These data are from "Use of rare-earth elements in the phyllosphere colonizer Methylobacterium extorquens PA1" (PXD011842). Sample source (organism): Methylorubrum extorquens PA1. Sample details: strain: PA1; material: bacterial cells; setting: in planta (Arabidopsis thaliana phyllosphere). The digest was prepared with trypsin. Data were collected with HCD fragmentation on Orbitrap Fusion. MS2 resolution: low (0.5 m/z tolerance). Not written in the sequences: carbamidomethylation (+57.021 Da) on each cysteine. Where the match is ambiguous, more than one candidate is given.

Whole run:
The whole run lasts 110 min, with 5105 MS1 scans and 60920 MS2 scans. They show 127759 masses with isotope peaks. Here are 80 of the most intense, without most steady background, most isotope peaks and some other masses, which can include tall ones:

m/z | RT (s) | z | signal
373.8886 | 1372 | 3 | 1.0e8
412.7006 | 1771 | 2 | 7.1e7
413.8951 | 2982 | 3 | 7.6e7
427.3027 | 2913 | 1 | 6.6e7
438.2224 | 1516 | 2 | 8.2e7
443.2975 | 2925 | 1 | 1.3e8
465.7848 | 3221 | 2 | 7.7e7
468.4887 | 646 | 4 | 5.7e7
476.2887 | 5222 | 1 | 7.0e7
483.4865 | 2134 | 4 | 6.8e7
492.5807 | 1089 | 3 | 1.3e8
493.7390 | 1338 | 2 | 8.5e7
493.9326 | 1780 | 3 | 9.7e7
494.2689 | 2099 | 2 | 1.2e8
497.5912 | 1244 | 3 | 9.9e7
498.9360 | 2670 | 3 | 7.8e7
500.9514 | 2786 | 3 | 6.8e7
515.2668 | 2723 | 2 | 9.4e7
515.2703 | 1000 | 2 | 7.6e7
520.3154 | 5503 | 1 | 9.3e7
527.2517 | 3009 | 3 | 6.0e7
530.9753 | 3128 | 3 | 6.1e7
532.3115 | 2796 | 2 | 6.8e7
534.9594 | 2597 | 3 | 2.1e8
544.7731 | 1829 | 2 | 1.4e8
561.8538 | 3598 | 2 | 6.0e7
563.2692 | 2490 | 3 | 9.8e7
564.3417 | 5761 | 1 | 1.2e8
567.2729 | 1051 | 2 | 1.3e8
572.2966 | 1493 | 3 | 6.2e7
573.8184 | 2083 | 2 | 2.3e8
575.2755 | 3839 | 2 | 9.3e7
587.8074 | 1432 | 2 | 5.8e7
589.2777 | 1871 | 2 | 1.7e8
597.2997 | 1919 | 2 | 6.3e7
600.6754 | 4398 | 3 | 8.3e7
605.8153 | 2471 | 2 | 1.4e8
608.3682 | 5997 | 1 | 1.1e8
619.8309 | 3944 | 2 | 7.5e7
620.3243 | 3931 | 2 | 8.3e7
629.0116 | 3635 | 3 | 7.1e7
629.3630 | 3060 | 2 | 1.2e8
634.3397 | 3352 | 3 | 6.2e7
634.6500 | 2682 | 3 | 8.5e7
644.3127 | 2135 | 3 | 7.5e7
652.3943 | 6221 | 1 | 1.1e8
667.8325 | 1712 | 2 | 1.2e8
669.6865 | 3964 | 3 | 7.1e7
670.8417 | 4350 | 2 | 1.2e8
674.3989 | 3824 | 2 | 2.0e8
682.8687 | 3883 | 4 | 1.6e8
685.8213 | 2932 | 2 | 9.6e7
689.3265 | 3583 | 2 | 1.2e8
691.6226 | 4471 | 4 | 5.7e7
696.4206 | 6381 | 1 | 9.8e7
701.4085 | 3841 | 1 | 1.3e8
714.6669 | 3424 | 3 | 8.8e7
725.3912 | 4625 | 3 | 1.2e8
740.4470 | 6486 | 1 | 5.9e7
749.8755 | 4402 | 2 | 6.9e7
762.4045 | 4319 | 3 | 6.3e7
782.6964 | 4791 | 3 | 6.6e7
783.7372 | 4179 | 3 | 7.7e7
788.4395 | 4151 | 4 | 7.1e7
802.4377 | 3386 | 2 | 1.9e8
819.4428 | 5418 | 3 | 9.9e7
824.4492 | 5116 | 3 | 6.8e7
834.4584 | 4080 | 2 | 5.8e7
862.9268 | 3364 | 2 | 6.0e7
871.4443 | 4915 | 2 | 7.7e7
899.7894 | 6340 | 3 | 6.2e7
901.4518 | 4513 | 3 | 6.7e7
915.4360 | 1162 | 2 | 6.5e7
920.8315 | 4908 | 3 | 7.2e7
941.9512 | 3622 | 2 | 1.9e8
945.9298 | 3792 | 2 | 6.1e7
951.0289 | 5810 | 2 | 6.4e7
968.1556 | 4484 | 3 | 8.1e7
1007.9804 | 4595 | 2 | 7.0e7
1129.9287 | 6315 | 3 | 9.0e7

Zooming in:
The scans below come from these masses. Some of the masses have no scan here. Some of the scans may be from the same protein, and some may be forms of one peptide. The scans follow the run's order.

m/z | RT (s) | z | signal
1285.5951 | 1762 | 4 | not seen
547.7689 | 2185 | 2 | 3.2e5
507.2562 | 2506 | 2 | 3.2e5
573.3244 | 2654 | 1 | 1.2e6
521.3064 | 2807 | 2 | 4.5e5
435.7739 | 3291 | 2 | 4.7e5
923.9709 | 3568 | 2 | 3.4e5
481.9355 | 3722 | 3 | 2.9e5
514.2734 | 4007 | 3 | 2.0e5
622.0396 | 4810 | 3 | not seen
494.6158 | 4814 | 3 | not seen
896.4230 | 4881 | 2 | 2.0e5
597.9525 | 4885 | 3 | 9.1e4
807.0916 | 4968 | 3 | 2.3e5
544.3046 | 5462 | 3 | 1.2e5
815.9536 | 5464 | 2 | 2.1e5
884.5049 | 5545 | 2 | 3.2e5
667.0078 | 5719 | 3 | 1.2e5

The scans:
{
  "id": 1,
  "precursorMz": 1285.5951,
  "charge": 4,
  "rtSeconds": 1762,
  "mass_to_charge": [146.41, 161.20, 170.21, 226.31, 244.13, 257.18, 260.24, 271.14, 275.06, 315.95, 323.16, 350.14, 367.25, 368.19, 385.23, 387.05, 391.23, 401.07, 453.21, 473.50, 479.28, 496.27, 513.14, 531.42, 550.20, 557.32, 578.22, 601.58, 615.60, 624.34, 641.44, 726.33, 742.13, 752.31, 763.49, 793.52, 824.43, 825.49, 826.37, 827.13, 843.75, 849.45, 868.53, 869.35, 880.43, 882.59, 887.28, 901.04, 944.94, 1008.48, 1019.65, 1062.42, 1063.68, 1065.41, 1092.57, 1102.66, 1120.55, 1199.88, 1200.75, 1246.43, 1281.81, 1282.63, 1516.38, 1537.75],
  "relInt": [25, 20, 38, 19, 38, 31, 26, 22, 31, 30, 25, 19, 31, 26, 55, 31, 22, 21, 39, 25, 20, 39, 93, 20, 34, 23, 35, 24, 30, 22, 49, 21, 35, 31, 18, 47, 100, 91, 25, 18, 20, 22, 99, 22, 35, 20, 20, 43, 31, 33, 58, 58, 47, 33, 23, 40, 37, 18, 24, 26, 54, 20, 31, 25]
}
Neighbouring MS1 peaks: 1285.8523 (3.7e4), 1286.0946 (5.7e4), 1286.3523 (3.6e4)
Match: no reliable match

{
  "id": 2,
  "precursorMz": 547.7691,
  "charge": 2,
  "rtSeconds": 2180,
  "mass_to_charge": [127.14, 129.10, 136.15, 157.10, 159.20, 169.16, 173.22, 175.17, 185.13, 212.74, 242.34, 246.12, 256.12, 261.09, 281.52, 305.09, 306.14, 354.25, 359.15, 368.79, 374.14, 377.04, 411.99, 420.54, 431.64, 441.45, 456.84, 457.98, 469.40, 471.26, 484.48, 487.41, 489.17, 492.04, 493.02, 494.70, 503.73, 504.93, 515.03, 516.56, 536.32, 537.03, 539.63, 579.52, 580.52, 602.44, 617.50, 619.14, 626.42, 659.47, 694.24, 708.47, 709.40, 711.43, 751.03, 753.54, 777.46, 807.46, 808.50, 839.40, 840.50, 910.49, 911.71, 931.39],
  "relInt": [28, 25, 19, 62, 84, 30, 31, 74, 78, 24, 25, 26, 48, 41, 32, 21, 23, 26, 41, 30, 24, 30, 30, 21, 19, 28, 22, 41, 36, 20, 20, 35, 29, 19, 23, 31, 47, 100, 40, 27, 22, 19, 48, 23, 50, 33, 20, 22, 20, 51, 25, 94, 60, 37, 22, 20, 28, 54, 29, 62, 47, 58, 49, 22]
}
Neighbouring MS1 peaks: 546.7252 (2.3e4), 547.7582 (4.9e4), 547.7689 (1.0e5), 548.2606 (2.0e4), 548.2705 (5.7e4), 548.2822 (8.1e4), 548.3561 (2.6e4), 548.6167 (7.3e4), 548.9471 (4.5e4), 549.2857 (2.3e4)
Match: SPAMQEIYR, confident, 98%
From: DNA-binding transcriptional regulator NtrC (glnG, A0A1S1P8H2, Methylorubrum extorquens)
Peaks accounted for: 136.15 is imm Y, 157.10 is a2+, 175.17 is y1+, 185.13 is b2+, 256.12 is b3+, 420.54 is y6++, 580.52 is y4+, 708.47 is y5+, 839.40 is y6+, 910.49 is y7+

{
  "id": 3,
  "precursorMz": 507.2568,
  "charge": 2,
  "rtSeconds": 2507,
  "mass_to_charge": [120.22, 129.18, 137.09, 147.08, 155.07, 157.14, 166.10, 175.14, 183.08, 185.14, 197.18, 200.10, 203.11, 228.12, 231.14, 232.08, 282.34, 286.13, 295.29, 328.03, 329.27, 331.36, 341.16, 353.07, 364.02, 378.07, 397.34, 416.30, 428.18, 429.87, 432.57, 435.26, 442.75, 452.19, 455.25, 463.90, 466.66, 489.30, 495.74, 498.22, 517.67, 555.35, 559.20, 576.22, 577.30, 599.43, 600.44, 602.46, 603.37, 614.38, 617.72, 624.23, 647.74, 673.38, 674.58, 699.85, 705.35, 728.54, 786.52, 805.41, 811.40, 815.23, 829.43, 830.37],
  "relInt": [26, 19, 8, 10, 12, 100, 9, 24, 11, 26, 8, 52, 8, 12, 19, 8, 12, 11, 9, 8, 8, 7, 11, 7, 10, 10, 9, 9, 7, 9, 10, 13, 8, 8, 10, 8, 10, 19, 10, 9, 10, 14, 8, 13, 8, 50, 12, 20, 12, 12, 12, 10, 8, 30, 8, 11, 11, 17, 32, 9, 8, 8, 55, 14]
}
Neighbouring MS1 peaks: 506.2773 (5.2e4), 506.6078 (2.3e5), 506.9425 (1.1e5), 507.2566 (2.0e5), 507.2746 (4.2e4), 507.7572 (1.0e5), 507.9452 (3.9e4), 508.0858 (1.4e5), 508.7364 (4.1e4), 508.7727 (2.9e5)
Match: AITEFNYR, fairly confident, 85%
From: L-threonine dehydratase (ilvA, A0A2N9AQA7, Methylorubrum extorquens)
Peaks accounted for: 120.22 is imm F, 157.14 is a2+, 175.14 is y1+, 185.14 is b2+, 286.13 is b3+, 397.34 is b4-H2O+, 435.26 is y3-NH3+, 452.19 is y3+, 498.22 is precursor-H2O++, 599.43 is y4+, 600.44 is y4+ 13C, 811.40 is y6-H2O+ or a7+, 829.43 is y6+, 830.37 is y6+ 13C

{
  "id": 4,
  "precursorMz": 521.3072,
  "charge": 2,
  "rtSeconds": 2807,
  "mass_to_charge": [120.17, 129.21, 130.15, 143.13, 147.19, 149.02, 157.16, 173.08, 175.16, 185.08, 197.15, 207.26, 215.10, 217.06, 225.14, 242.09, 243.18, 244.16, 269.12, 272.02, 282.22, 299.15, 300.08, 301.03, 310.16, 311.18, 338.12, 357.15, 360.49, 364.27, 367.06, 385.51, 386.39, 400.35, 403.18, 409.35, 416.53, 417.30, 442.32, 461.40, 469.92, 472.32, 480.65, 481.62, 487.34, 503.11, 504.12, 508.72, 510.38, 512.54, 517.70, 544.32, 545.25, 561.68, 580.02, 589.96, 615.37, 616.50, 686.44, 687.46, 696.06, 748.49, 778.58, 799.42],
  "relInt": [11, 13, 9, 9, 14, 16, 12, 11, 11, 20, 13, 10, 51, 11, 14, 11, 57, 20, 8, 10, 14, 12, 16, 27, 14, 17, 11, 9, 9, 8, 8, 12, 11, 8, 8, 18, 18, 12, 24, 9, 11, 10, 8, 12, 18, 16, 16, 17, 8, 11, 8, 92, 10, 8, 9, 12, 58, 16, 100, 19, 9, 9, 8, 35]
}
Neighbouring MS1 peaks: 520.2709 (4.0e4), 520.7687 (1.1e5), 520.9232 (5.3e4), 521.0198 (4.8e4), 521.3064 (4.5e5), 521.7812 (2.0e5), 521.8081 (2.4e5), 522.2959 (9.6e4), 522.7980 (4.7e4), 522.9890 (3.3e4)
Match: ELIAAGALQR, confident, 99%
From: DUF3604 domain-containing protein (KEC54_18385, A0AAX3WC66, Methylorubrum extorquens)
Peaks accounted for: 157.16 is y1-H2O+, 175.16 is y1+, 215.10 is a2+, 225.14 is b2-H2O+, 243.18 is b2+, 400.35 is y8++, 409.35 is b4-H2O+, 487.34 is y4+, 512.54 is precursor-H2O++, 544.32 is y5+, 545.25 is y5+ 13C, 615.37 is y6+, 616.50 is y6+ 13C, 686.44 is y7+, 687.46 is y7+ 13C, 799.42 is y8+

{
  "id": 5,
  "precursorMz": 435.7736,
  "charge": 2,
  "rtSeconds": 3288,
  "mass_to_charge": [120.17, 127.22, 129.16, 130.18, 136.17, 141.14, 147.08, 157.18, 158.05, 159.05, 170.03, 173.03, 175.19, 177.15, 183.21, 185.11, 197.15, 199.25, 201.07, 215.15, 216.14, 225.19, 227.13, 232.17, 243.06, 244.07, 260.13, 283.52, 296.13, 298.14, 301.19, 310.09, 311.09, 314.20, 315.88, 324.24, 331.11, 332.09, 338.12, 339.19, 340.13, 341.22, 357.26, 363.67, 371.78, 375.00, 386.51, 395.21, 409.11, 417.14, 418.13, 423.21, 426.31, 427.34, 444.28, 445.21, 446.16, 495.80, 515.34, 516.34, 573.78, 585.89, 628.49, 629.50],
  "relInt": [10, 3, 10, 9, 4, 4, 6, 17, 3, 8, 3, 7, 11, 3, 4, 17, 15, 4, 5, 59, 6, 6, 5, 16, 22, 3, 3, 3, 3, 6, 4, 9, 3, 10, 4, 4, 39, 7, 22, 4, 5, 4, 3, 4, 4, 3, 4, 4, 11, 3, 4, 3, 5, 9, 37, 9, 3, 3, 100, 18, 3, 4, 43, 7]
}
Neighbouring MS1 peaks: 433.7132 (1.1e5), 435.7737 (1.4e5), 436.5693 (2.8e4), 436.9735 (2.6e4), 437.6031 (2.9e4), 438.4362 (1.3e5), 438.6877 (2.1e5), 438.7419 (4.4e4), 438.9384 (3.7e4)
Match: ELIAIVGR, confident, 98%
From: DNA-binding transcriptional regulator NtrC (glnG, A0A1S1P8H2, Methylorubrum extorquens)
Peaks accounted for: 157.18 is y1-H2O+, 175.19 is y1+, 215.15 is a2+, 225.19 is b2-H2O+, 232.17 is y2+, 243.06 is b2+, 314.20 is y3-NH3+, 331.11 is y3+, 338.12 is b3-H2O+, 409.11 is b4-H2O+, 444.28 is y4+, 445.21 is y4+ 13C, 515.34 is y5+, 516.34 is y5+ 13C, 628.49 is y6+, 629.50 is y6+ 13C

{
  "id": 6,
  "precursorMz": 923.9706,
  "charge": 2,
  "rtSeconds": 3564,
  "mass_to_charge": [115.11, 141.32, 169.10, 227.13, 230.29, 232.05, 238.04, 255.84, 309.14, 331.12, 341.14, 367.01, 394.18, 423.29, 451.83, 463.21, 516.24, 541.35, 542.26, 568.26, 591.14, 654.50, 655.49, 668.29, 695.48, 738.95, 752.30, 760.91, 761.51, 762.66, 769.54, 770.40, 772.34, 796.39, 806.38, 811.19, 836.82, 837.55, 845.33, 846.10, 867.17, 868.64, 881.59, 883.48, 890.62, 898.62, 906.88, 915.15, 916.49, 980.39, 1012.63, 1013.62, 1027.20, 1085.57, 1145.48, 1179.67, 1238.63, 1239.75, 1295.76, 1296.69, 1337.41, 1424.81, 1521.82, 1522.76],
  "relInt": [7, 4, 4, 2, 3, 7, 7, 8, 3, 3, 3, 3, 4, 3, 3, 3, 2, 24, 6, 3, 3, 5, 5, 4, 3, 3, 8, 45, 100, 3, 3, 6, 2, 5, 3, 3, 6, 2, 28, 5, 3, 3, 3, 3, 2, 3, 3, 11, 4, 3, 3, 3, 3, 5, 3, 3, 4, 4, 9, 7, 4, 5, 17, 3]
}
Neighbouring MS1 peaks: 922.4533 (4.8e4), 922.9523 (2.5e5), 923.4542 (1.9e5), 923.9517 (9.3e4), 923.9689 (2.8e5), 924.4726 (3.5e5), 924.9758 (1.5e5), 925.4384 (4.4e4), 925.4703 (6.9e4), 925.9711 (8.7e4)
Match: GTPAPGAGPENEDIPLVGR, confident, 99%
From: DNA-binding transcriptional regulator NtrC (glnG, A0A1S1P8H2, Methylorubrum extorquens)
Peaks accounted for: 232.05 is y2+, 238.04 is b3-H2O+, 309.14 is b4-H2O+, 331.12 is y3+, 463.21 is b6-H2O+, 541.35 is y5+, 542.26 is y5+ 13C, 591.14 is b8-H2O+, 654.50 is y6+, 752.30 is y7-NH3+ or y15-H2O++, 760.91 is y15++, 769.54 is y7+, 796.39 is y16++, 845.33 is y17++, 881.59 is y8-NH3+, 898.62 is y8+, 915.15 is precursor-H2O++, 1012.63 is y9+, 1238.63 is y11+, 1239.75 is y11+ 13C, 1295.76 is y12+, 1296.69 is y12+ 13C

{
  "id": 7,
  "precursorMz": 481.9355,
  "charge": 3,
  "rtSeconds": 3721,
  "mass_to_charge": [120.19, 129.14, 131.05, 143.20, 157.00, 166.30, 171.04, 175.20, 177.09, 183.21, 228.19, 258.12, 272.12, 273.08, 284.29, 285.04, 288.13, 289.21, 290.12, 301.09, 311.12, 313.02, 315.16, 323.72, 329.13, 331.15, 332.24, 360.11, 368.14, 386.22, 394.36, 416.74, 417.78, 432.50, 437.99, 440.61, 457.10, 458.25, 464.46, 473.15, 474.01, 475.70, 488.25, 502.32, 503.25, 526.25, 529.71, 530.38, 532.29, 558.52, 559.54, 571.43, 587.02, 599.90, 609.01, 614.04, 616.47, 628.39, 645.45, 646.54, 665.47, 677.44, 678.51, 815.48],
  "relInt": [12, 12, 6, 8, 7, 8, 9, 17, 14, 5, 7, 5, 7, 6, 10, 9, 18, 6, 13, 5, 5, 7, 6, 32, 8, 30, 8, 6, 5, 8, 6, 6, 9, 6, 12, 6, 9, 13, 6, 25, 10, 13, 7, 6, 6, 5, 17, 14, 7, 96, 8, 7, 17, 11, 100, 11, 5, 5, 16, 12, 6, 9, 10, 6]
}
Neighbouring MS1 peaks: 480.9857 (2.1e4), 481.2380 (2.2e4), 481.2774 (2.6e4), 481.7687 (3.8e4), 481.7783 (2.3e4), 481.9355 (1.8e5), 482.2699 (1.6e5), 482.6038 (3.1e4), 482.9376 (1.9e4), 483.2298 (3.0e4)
Match: GGLTGILADSLDRR, confident, 99%
From: DUF3604 domain-containing protein (KEC54_18385, A0AAX3WC66, Methylorubrum extorquens)
Peaks accounted for: 175.20 is y1+, 228.19 is b3+, 323.72 is y5++, 329.13 is b4+, 331.15 is y2+, 386.22 is b5+, 416.74 is y7++, 473.15 is y8++, 529.71 is y9++, 558.52 is y10++, 599.90 is y11-H2O++, 609.01 is y11++, 628.39 is y5-H2O+

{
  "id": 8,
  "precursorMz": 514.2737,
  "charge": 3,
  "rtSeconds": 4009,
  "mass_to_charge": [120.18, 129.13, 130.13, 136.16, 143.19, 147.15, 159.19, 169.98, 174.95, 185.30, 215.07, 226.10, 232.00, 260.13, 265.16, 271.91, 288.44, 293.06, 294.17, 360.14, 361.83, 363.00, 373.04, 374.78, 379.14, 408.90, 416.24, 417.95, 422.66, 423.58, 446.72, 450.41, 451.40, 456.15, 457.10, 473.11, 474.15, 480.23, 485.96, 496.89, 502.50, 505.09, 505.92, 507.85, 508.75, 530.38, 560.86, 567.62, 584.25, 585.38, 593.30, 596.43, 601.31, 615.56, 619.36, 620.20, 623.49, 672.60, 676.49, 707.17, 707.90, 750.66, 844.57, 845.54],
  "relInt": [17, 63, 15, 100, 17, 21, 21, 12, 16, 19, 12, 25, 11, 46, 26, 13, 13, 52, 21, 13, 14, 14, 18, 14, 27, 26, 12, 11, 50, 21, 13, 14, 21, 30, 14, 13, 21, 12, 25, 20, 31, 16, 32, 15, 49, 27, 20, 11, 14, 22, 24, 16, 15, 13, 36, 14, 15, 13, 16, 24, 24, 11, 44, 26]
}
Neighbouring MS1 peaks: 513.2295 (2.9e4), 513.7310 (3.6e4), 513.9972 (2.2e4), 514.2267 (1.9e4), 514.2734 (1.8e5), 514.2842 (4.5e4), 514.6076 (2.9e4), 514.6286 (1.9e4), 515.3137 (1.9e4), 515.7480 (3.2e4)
Match: GAYEYLPKPFDLK, confident, 99%
From: DNA-binding transcriptional regulator NtrC (glnG, A0A1S1P8H2, Methylorubrum extorquens)
Peaks accounted for: 120.18 is imm F, 129.13 is b2+, 136.16 is imm Y, 147.15 is y1+, 260.13 is y2+, 422.66 is y7++, 508.75 is precursor-H2O+++, 560.86 is y9++, 584.25 is b5+, 619.36 is y5+, 620.20 is y5+ 13C, 707.17 is y11++, 844.57 is y7+, 845.54 is y7+ 13C

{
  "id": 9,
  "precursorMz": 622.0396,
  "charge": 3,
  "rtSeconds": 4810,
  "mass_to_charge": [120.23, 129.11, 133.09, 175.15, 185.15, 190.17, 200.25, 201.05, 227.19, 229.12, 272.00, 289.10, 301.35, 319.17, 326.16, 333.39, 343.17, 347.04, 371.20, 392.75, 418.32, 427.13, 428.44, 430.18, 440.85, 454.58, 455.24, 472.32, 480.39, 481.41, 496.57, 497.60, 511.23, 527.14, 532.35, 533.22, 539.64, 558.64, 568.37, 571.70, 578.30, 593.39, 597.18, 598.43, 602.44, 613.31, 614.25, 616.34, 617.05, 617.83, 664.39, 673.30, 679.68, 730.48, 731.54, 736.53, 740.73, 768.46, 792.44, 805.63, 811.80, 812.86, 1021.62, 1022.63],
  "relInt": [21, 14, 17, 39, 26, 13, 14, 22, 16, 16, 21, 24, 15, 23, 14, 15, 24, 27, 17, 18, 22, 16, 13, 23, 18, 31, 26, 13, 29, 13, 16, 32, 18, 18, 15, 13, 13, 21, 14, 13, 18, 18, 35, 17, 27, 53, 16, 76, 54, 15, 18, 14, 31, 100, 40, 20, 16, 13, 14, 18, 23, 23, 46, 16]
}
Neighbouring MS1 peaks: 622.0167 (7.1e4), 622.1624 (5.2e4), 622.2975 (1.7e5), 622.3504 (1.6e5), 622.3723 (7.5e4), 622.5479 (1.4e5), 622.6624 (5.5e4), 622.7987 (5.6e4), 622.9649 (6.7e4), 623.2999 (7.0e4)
Match: ILREIEGPLIGAALAATR, confident, 99%
From: DNA-binding transcriptional regulator NtrC (glnG, A0A1S1P8H2, Methylorubrum extorquens)
Peaks accounted for: 175.15 is y1+, 227.19 is b2+, 418.32 is y4+, 602.44 is y6+, 616.34 is precursor-H2O+++, 673.30 is y7+, 730.48 is y8+, 731.54 is y8+ 13C, 736.53 is b6-H2O+, 1021.62 is b9+, 1022.63 is b9+ 13C

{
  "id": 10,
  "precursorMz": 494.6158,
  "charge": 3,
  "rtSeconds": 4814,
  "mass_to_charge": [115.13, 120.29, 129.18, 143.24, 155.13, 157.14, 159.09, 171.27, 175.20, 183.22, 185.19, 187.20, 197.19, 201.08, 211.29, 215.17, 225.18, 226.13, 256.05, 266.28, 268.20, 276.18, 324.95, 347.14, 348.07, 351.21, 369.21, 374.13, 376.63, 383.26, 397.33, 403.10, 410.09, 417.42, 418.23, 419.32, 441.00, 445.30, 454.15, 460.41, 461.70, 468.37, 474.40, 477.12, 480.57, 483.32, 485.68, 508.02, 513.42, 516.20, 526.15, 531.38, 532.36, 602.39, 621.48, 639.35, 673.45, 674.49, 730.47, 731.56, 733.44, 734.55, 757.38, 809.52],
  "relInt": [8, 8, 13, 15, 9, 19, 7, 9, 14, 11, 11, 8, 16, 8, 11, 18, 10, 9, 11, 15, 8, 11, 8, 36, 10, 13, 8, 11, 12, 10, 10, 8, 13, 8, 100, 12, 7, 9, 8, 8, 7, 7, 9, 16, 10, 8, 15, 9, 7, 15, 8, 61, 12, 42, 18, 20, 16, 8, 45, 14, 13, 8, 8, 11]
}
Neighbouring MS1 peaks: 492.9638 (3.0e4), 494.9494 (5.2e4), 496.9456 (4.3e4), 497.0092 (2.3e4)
Against scan 9, this peptide measures about 382.27 Da lighter. The peaks in common include that scan's y1+, y4+, y6+, y7+ and y8+. Moved by the same mass: scan 9's b9+ to 639.35 (b6+ here).
Match: EIEGPLIGAALAATR, confident, 99%
From: DNA-binding transcriptional regulator NtrC (glnG, A0A1S1P8H2, Methylorubrum extorquens)
Peaks accounted for: 157.14 is y1-H2O+, 175.20 is y1+, 215.17 is a2+, 225.18 is b2-H2O+, 266.28 is y5++, 276.18 is y2+, 347.14 is y3+, 418.23 is y4+, 419.32 is y4+ 13C, 441.00 is b9++, 513.42 is y5-H2O+, 526.15 is b5+, 531.38 is y5+, 532.36 is y5+ 13C, 602.39 is y6+, 639.35 is b6+, 673.45 is y7+, 674.49 is y7+ 13C, 730.47 is y8+, 731.56 is y8+ 13C, 809.52 is b8+

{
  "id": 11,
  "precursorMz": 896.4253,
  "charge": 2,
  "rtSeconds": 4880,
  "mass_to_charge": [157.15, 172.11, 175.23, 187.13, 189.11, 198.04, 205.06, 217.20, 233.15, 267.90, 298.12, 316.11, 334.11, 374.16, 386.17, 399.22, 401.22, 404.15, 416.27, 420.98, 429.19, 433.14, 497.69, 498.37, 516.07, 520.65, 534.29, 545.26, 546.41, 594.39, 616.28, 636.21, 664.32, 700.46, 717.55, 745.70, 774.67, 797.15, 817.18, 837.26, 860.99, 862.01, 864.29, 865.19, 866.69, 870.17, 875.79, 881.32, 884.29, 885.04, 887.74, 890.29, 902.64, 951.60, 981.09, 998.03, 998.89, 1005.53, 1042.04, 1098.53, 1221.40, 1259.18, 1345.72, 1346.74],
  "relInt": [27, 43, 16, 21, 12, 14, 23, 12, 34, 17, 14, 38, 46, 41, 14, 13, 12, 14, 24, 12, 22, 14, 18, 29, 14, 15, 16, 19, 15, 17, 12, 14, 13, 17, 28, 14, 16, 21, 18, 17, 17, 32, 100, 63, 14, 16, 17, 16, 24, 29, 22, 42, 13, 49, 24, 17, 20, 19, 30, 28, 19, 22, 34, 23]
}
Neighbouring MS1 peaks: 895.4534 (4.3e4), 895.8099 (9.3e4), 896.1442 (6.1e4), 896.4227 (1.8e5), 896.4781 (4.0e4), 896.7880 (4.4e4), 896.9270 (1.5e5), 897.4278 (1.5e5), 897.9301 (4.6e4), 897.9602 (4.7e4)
Match: TMTISCFSFTEIAQR, confident, 99%
From: Enoyl-[acyl-carrier-protein] reductase [NADH] (fabI, A0A1S1PBD6, Methylorubrum extorquens)
Peaks accounted for: 157.15 is y1-H2O+, 175.23 is y1+, 205.06 is a2+, 233.15 is b2+, 316.11 is b3-H2O+, 334.11 is b3+, 374.16 is y3+, 429.19 is b4-H2O+, 534.29 is b5+, 616.28 is y5+, 700.46 is y6-NH3+, 717.55 is y6+, 864.29 is y7+, 865.19 is y7+ 13C, 887.74 is precursor-H2O++, 951.60 is y8+, 1098.53 is y9+, 1345.72 is y11+, 1346.74 is y11+ 13C

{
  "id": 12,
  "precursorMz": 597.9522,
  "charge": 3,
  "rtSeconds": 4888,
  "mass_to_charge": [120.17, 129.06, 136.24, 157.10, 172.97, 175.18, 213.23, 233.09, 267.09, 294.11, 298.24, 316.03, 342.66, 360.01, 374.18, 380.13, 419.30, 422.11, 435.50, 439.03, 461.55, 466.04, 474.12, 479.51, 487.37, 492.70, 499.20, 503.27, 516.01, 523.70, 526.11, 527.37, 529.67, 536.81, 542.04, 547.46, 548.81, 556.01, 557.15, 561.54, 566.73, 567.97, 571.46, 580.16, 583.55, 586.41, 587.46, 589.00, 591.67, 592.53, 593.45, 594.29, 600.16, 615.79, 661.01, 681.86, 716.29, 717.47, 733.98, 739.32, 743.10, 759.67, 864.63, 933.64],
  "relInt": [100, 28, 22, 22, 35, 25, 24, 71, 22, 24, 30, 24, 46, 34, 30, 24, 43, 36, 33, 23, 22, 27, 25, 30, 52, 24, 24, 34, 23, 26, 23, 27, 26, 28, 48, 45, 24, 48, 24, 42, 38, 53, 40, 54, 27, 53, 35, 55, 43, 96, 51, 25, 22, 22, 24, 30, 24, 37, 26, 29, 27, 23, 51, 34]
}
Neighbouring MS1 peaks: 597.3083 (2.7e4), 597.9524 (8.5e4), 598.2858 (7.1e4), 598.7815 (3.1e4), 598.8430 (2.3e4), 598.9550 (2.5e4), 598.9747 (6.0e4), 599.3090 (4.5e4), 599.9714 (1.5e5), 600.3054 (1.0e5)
The same neutral mass as scan 11, in a different charge state and at about the same time. The peaks in common include scan 11's b2+, y1+, y3+, y6+ and y7+.
Match: TMTISCFSFTEIAQR, fairly confident, 90%
From: Enoyl-[acyl-carrier-protein] reductase [NADH] (fabI, A0A1S1PBD6, Methylorubrum extorquens)
Peaks accounted for: 120.17 is imm F, 157.10 is y1-H2O+, 175.18 is y1+, 233.09 is b2+, 374.18 is y3+, 487.37 is y4+, 589.00 is b10++, 717.47 is y6+, 864.63 is y7+

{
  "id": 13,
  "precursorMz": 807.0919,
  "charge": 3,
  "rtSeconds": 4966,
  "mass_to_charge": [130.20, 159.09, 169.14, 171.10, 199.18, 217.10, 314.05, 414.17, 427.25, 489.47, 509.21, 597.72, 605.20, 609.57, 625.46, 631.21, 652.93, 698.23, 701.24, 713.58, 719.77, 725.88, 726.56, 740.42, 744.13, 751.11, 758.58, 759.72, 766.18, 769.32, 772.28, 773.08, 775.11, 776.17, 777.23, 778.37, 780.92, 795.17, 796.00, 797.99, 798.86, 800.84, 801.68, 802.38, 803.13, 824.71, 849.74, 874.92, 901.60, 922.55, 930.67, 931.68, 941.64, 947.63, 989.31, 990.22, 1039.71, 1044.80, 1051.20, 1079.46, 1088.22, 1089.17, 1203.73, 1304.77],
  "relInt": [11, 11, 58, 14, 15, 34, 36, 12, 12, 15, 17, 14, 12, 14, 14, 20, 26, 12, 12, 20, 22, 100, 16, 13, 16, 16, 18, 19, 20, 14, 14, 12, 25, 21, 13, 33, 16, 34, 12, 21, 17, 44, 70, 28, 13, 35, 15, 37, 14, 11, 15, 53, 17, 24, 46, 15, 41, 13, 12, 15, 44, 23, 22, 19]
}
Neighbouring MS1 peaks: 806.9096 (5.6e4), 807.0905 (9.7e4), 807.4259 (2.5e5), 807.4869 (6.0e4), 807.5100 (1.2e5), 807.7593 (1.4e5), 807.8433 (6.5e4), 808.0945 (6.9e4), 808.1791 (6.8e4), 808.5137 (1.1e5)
Match: LMPTDLTVMITGESGTGKELVAR, confident, 99%
From: DNA-binding transcriptional regulator NtrC (glnG, A0A1S1P8H2, Methylorubrum extorquens)
Peaks accounted for: 217.10 is a2+, 314.05 is a3+, 652.93 is y13++, 725.88 is y21+++, 772.28 is b7+ or y7+, 775.11 is y15++, 824.71 is y16++ or b16++, 874.92 is y17++, 930.67 is y9+, 931.68 is y18++, 989.31 is y19++, 1039.71 is y20++, 1088.22 is y21++, 1203.73 is y12+, 1304.77 is y13+

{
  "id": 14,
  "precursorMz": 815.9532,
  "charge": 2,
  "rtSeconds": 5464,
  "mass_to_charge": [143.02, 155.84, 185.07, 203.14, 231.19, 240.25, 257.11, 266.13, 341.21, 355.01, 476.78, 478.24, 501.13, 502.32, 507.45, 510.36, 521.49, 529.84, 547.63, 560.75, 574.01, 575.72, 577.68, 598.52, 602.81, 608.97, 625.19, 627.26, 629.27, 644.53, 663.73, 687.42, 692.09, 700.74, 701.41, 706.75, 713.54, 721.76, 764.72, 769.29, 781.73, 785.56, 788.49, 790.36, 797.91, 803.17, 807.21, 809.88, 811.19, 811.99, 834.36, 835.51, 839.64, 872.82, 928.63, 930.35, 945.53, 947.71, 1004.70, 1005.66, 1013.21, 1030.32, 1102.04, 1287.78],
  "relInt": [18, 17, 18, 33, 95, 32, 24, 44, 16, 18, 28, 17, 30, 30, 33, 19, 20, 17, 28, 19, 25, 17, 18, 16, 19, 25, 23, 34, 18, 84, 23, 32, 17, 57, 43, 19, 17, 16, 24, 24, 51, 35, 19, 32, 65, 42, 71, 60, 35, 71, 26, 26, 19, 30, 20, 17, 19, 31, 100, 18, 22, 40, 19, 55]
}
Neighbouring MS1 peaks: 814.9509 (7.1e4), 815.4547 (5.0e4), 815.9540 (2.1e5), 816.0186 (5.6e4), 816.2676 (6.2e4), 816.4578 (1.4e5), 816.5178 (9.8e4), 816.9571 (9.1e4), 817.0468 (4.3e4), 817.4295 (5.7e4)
Match: VMLPSVGLFADGVAVR, fairly confident, 90%
From: L-threonine dehydratase (ilvA, A0A2N9AQA7, Methylorubrum extorquens)
Peaks accounted for: 203.14 is a2+, 231.19 is b2+, 501.13 is y5+, 510.36 is b5-H2O+, 627.26 is b6+, 644.53 is y13++, 687.42 is y7+, 807.21 is precursor-H2O++, 834.36 is y8+, 947.71 is y9+, 1004.70 is y10+, 1005.66 is y10+ 13C, 1287.78 is y13+

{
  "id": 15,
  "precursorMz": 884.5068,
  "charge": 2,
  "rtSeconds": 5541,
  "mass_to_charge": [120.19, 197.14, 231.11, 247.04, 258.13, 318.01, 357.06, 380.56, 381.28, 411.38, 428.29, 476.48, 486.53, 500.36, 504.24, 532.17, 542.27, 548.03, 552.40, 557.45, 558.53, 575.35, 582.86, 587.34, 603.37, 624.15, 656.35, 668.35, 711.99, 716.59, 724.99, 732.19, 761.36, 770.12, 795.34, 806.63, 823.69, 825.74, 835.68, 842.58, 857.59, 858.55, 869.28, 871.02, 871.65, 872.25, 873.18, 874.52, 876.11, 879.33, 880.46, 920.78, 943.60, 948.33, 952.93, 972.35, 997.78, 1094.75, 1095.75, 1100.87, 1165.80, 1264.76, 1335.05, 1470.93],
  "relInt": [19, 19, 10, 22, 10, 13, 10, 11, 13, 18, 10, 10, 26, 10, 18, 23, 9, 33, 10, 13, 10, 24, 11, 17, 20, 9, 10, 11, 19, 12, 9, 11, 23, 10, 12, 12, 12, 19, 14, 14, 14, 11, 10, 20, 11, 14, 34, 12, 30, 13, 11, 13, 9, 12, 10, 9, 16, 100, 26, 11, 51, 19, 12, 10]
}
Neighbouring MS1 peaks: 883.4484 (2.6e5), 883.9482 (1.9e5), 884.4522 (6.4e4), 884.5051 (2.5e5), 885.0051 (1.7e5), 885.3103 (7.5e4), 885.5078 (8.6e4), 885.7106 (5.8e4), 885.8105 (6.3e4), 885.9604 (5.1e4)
Match: FVAEGVAPPLTVALLDR, fairly confident, 85%
From: DUF3604 domain-containing protein (KEC54_18385, A0AAX3WC66, Methylorubrum extorquens)
Peaks accounted for: 247.04 is b2+, 318.01 is b3+, 504.24 is b5+, 548.03 is y10++, 575.35 is a6+, 587.34 is y5+, 603.37 is b6+, 656.35 is b7-H2O+, 668.35 is y6-H2O+, 997.78 is y9+, 1094.75 is y10+, 1095.75 is y10+ 13C, 1165.80 is y11+, 1264.76 is y12+

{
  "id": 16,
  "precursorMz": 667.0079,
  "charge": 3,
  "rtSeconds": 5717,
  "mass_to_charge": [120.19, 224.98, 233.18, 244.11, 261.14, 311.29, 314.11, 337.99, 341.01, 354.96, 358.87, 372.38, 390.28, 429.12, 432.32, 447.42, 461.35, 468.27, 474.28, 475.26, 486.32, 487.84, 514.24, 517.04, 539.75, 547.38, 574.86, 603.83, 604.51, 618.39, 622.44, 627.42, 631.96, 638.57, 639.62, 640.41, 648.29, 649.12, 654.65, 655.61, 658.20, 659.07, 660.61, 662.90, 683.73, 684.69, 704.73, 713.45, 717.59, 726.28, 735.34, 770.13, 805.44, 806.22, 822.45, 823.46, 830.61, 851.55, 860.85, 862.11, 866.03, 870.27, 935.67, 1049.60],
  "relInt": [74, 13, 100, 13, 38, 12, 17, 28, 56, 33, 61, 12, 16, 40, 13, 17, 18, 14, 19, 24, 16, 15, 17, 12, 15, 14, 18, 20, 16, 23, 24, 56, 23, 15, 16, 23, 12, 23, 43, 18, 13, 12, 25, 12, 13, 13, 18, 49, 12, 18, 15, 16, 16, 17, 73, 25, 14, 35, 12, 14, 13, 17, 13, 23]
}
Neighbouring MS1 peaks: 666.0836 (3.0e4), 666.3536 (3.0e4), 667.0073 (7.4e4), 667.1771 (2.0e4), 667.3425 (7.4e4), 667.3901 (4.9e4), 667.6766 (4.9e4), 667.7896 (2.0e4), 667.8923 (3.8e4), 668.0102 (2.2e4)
Match: FLEALGDGFNISLFHYR, confident, 99%
From: L-threonine dehydratase (ilvA, A0A2N9AQA7, Methylorubrum extorquens)
Peaks accounted for: 120.19 is imm F, 233.18 is a2+, 261.14 is b2+, 390.28 is b3+, 461.35 is b4+, 468.27 is y7++, 475.26 is y3+, 618.39 is y10-H2O++ or y16+++, 622.44 is y4+, 627.42 is y10++, 713.45 is y12++, 735.34 is y5+, 770.13 is y13++, 805.44 is y14++ or y6-NH3+, 822.45 is y6+, 823.46 is y6+ 13C, 870.27 is y15++, 935.67 is y7+, 1049.60 is y8+

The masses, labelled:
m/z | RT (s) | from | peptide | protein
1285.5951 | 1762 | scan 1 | unlabelled | -
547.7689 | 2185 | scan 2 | SPAMQEIYR | glnG
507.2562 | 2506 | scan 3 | AITEFNYR | ilvA
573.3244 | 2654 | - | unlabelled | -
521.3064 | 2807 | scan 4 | ELIAAGALQR | DUF3604 domain-containing protein (A0AAX3WC66)
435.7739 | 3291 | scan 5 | ELIAIVGR | glnG
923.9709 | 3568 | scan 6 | GTPAPGAGPENEDIPLVGR | glnG
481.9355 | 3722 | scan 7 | GGLTGILADSLDRR | DUF3604 domain-containing protein (A0AAX3WC66)
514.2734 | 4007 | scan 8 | GAYEYLPKPFDLK | glnG
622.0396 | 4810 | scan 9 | ILREIEGPLIGAALAATR | glnG
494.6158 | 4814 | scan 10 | EIEGPLIGAALAATR | glnG
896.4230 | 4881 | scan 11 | TMTISCFSFTEIAQR | fabI
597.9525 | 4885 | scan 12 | TMTISCFSFTEIAQR | fabI
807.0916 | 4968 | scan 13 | LMPTDLTVMITGESGTGKELVAR | glnG
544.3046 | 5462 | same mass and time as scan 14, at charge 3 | VMLPSVGLFADGVAVR | ilvA
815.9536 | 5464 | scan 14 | VMLPSVGLFADGVAVR | ilvA
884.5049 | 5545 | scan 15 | FVAEGVAPPLTVALLDR | DUF3604 domain-containing protein (A0AAX3WC66)
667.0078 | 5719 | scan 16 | FLEALGDGFNISLFHYR | ilvA

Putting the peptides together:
- Scans 2, 5, 6, 8, 9, 10 and 13: 7 peptides of DNA-binding transcriptional regulator NtrC (glnG, A0A1S1P8H2, Methylorubrum extorquens). These scans cover residues 97-117, 124-151, 156-178 and 440-457 of its 490 residues.
- Scans 3, 14 and 16: 3 peptides of L-threonine dehydratase (ilvA, A0A2N9AQA7, Methylorubrum extorquens). These scans cover residues 259-274, 391-398 and 478-494 of its 550 residues.
- Scans 4, 7 and 15: 3 peptides of DUF3604 domain-containing protein (KEC54_18385, A0AAX3WC66, Methylorubrum extorquens). These scans cover residues 206-222, 514-527 and 719-728 of its 802 residues.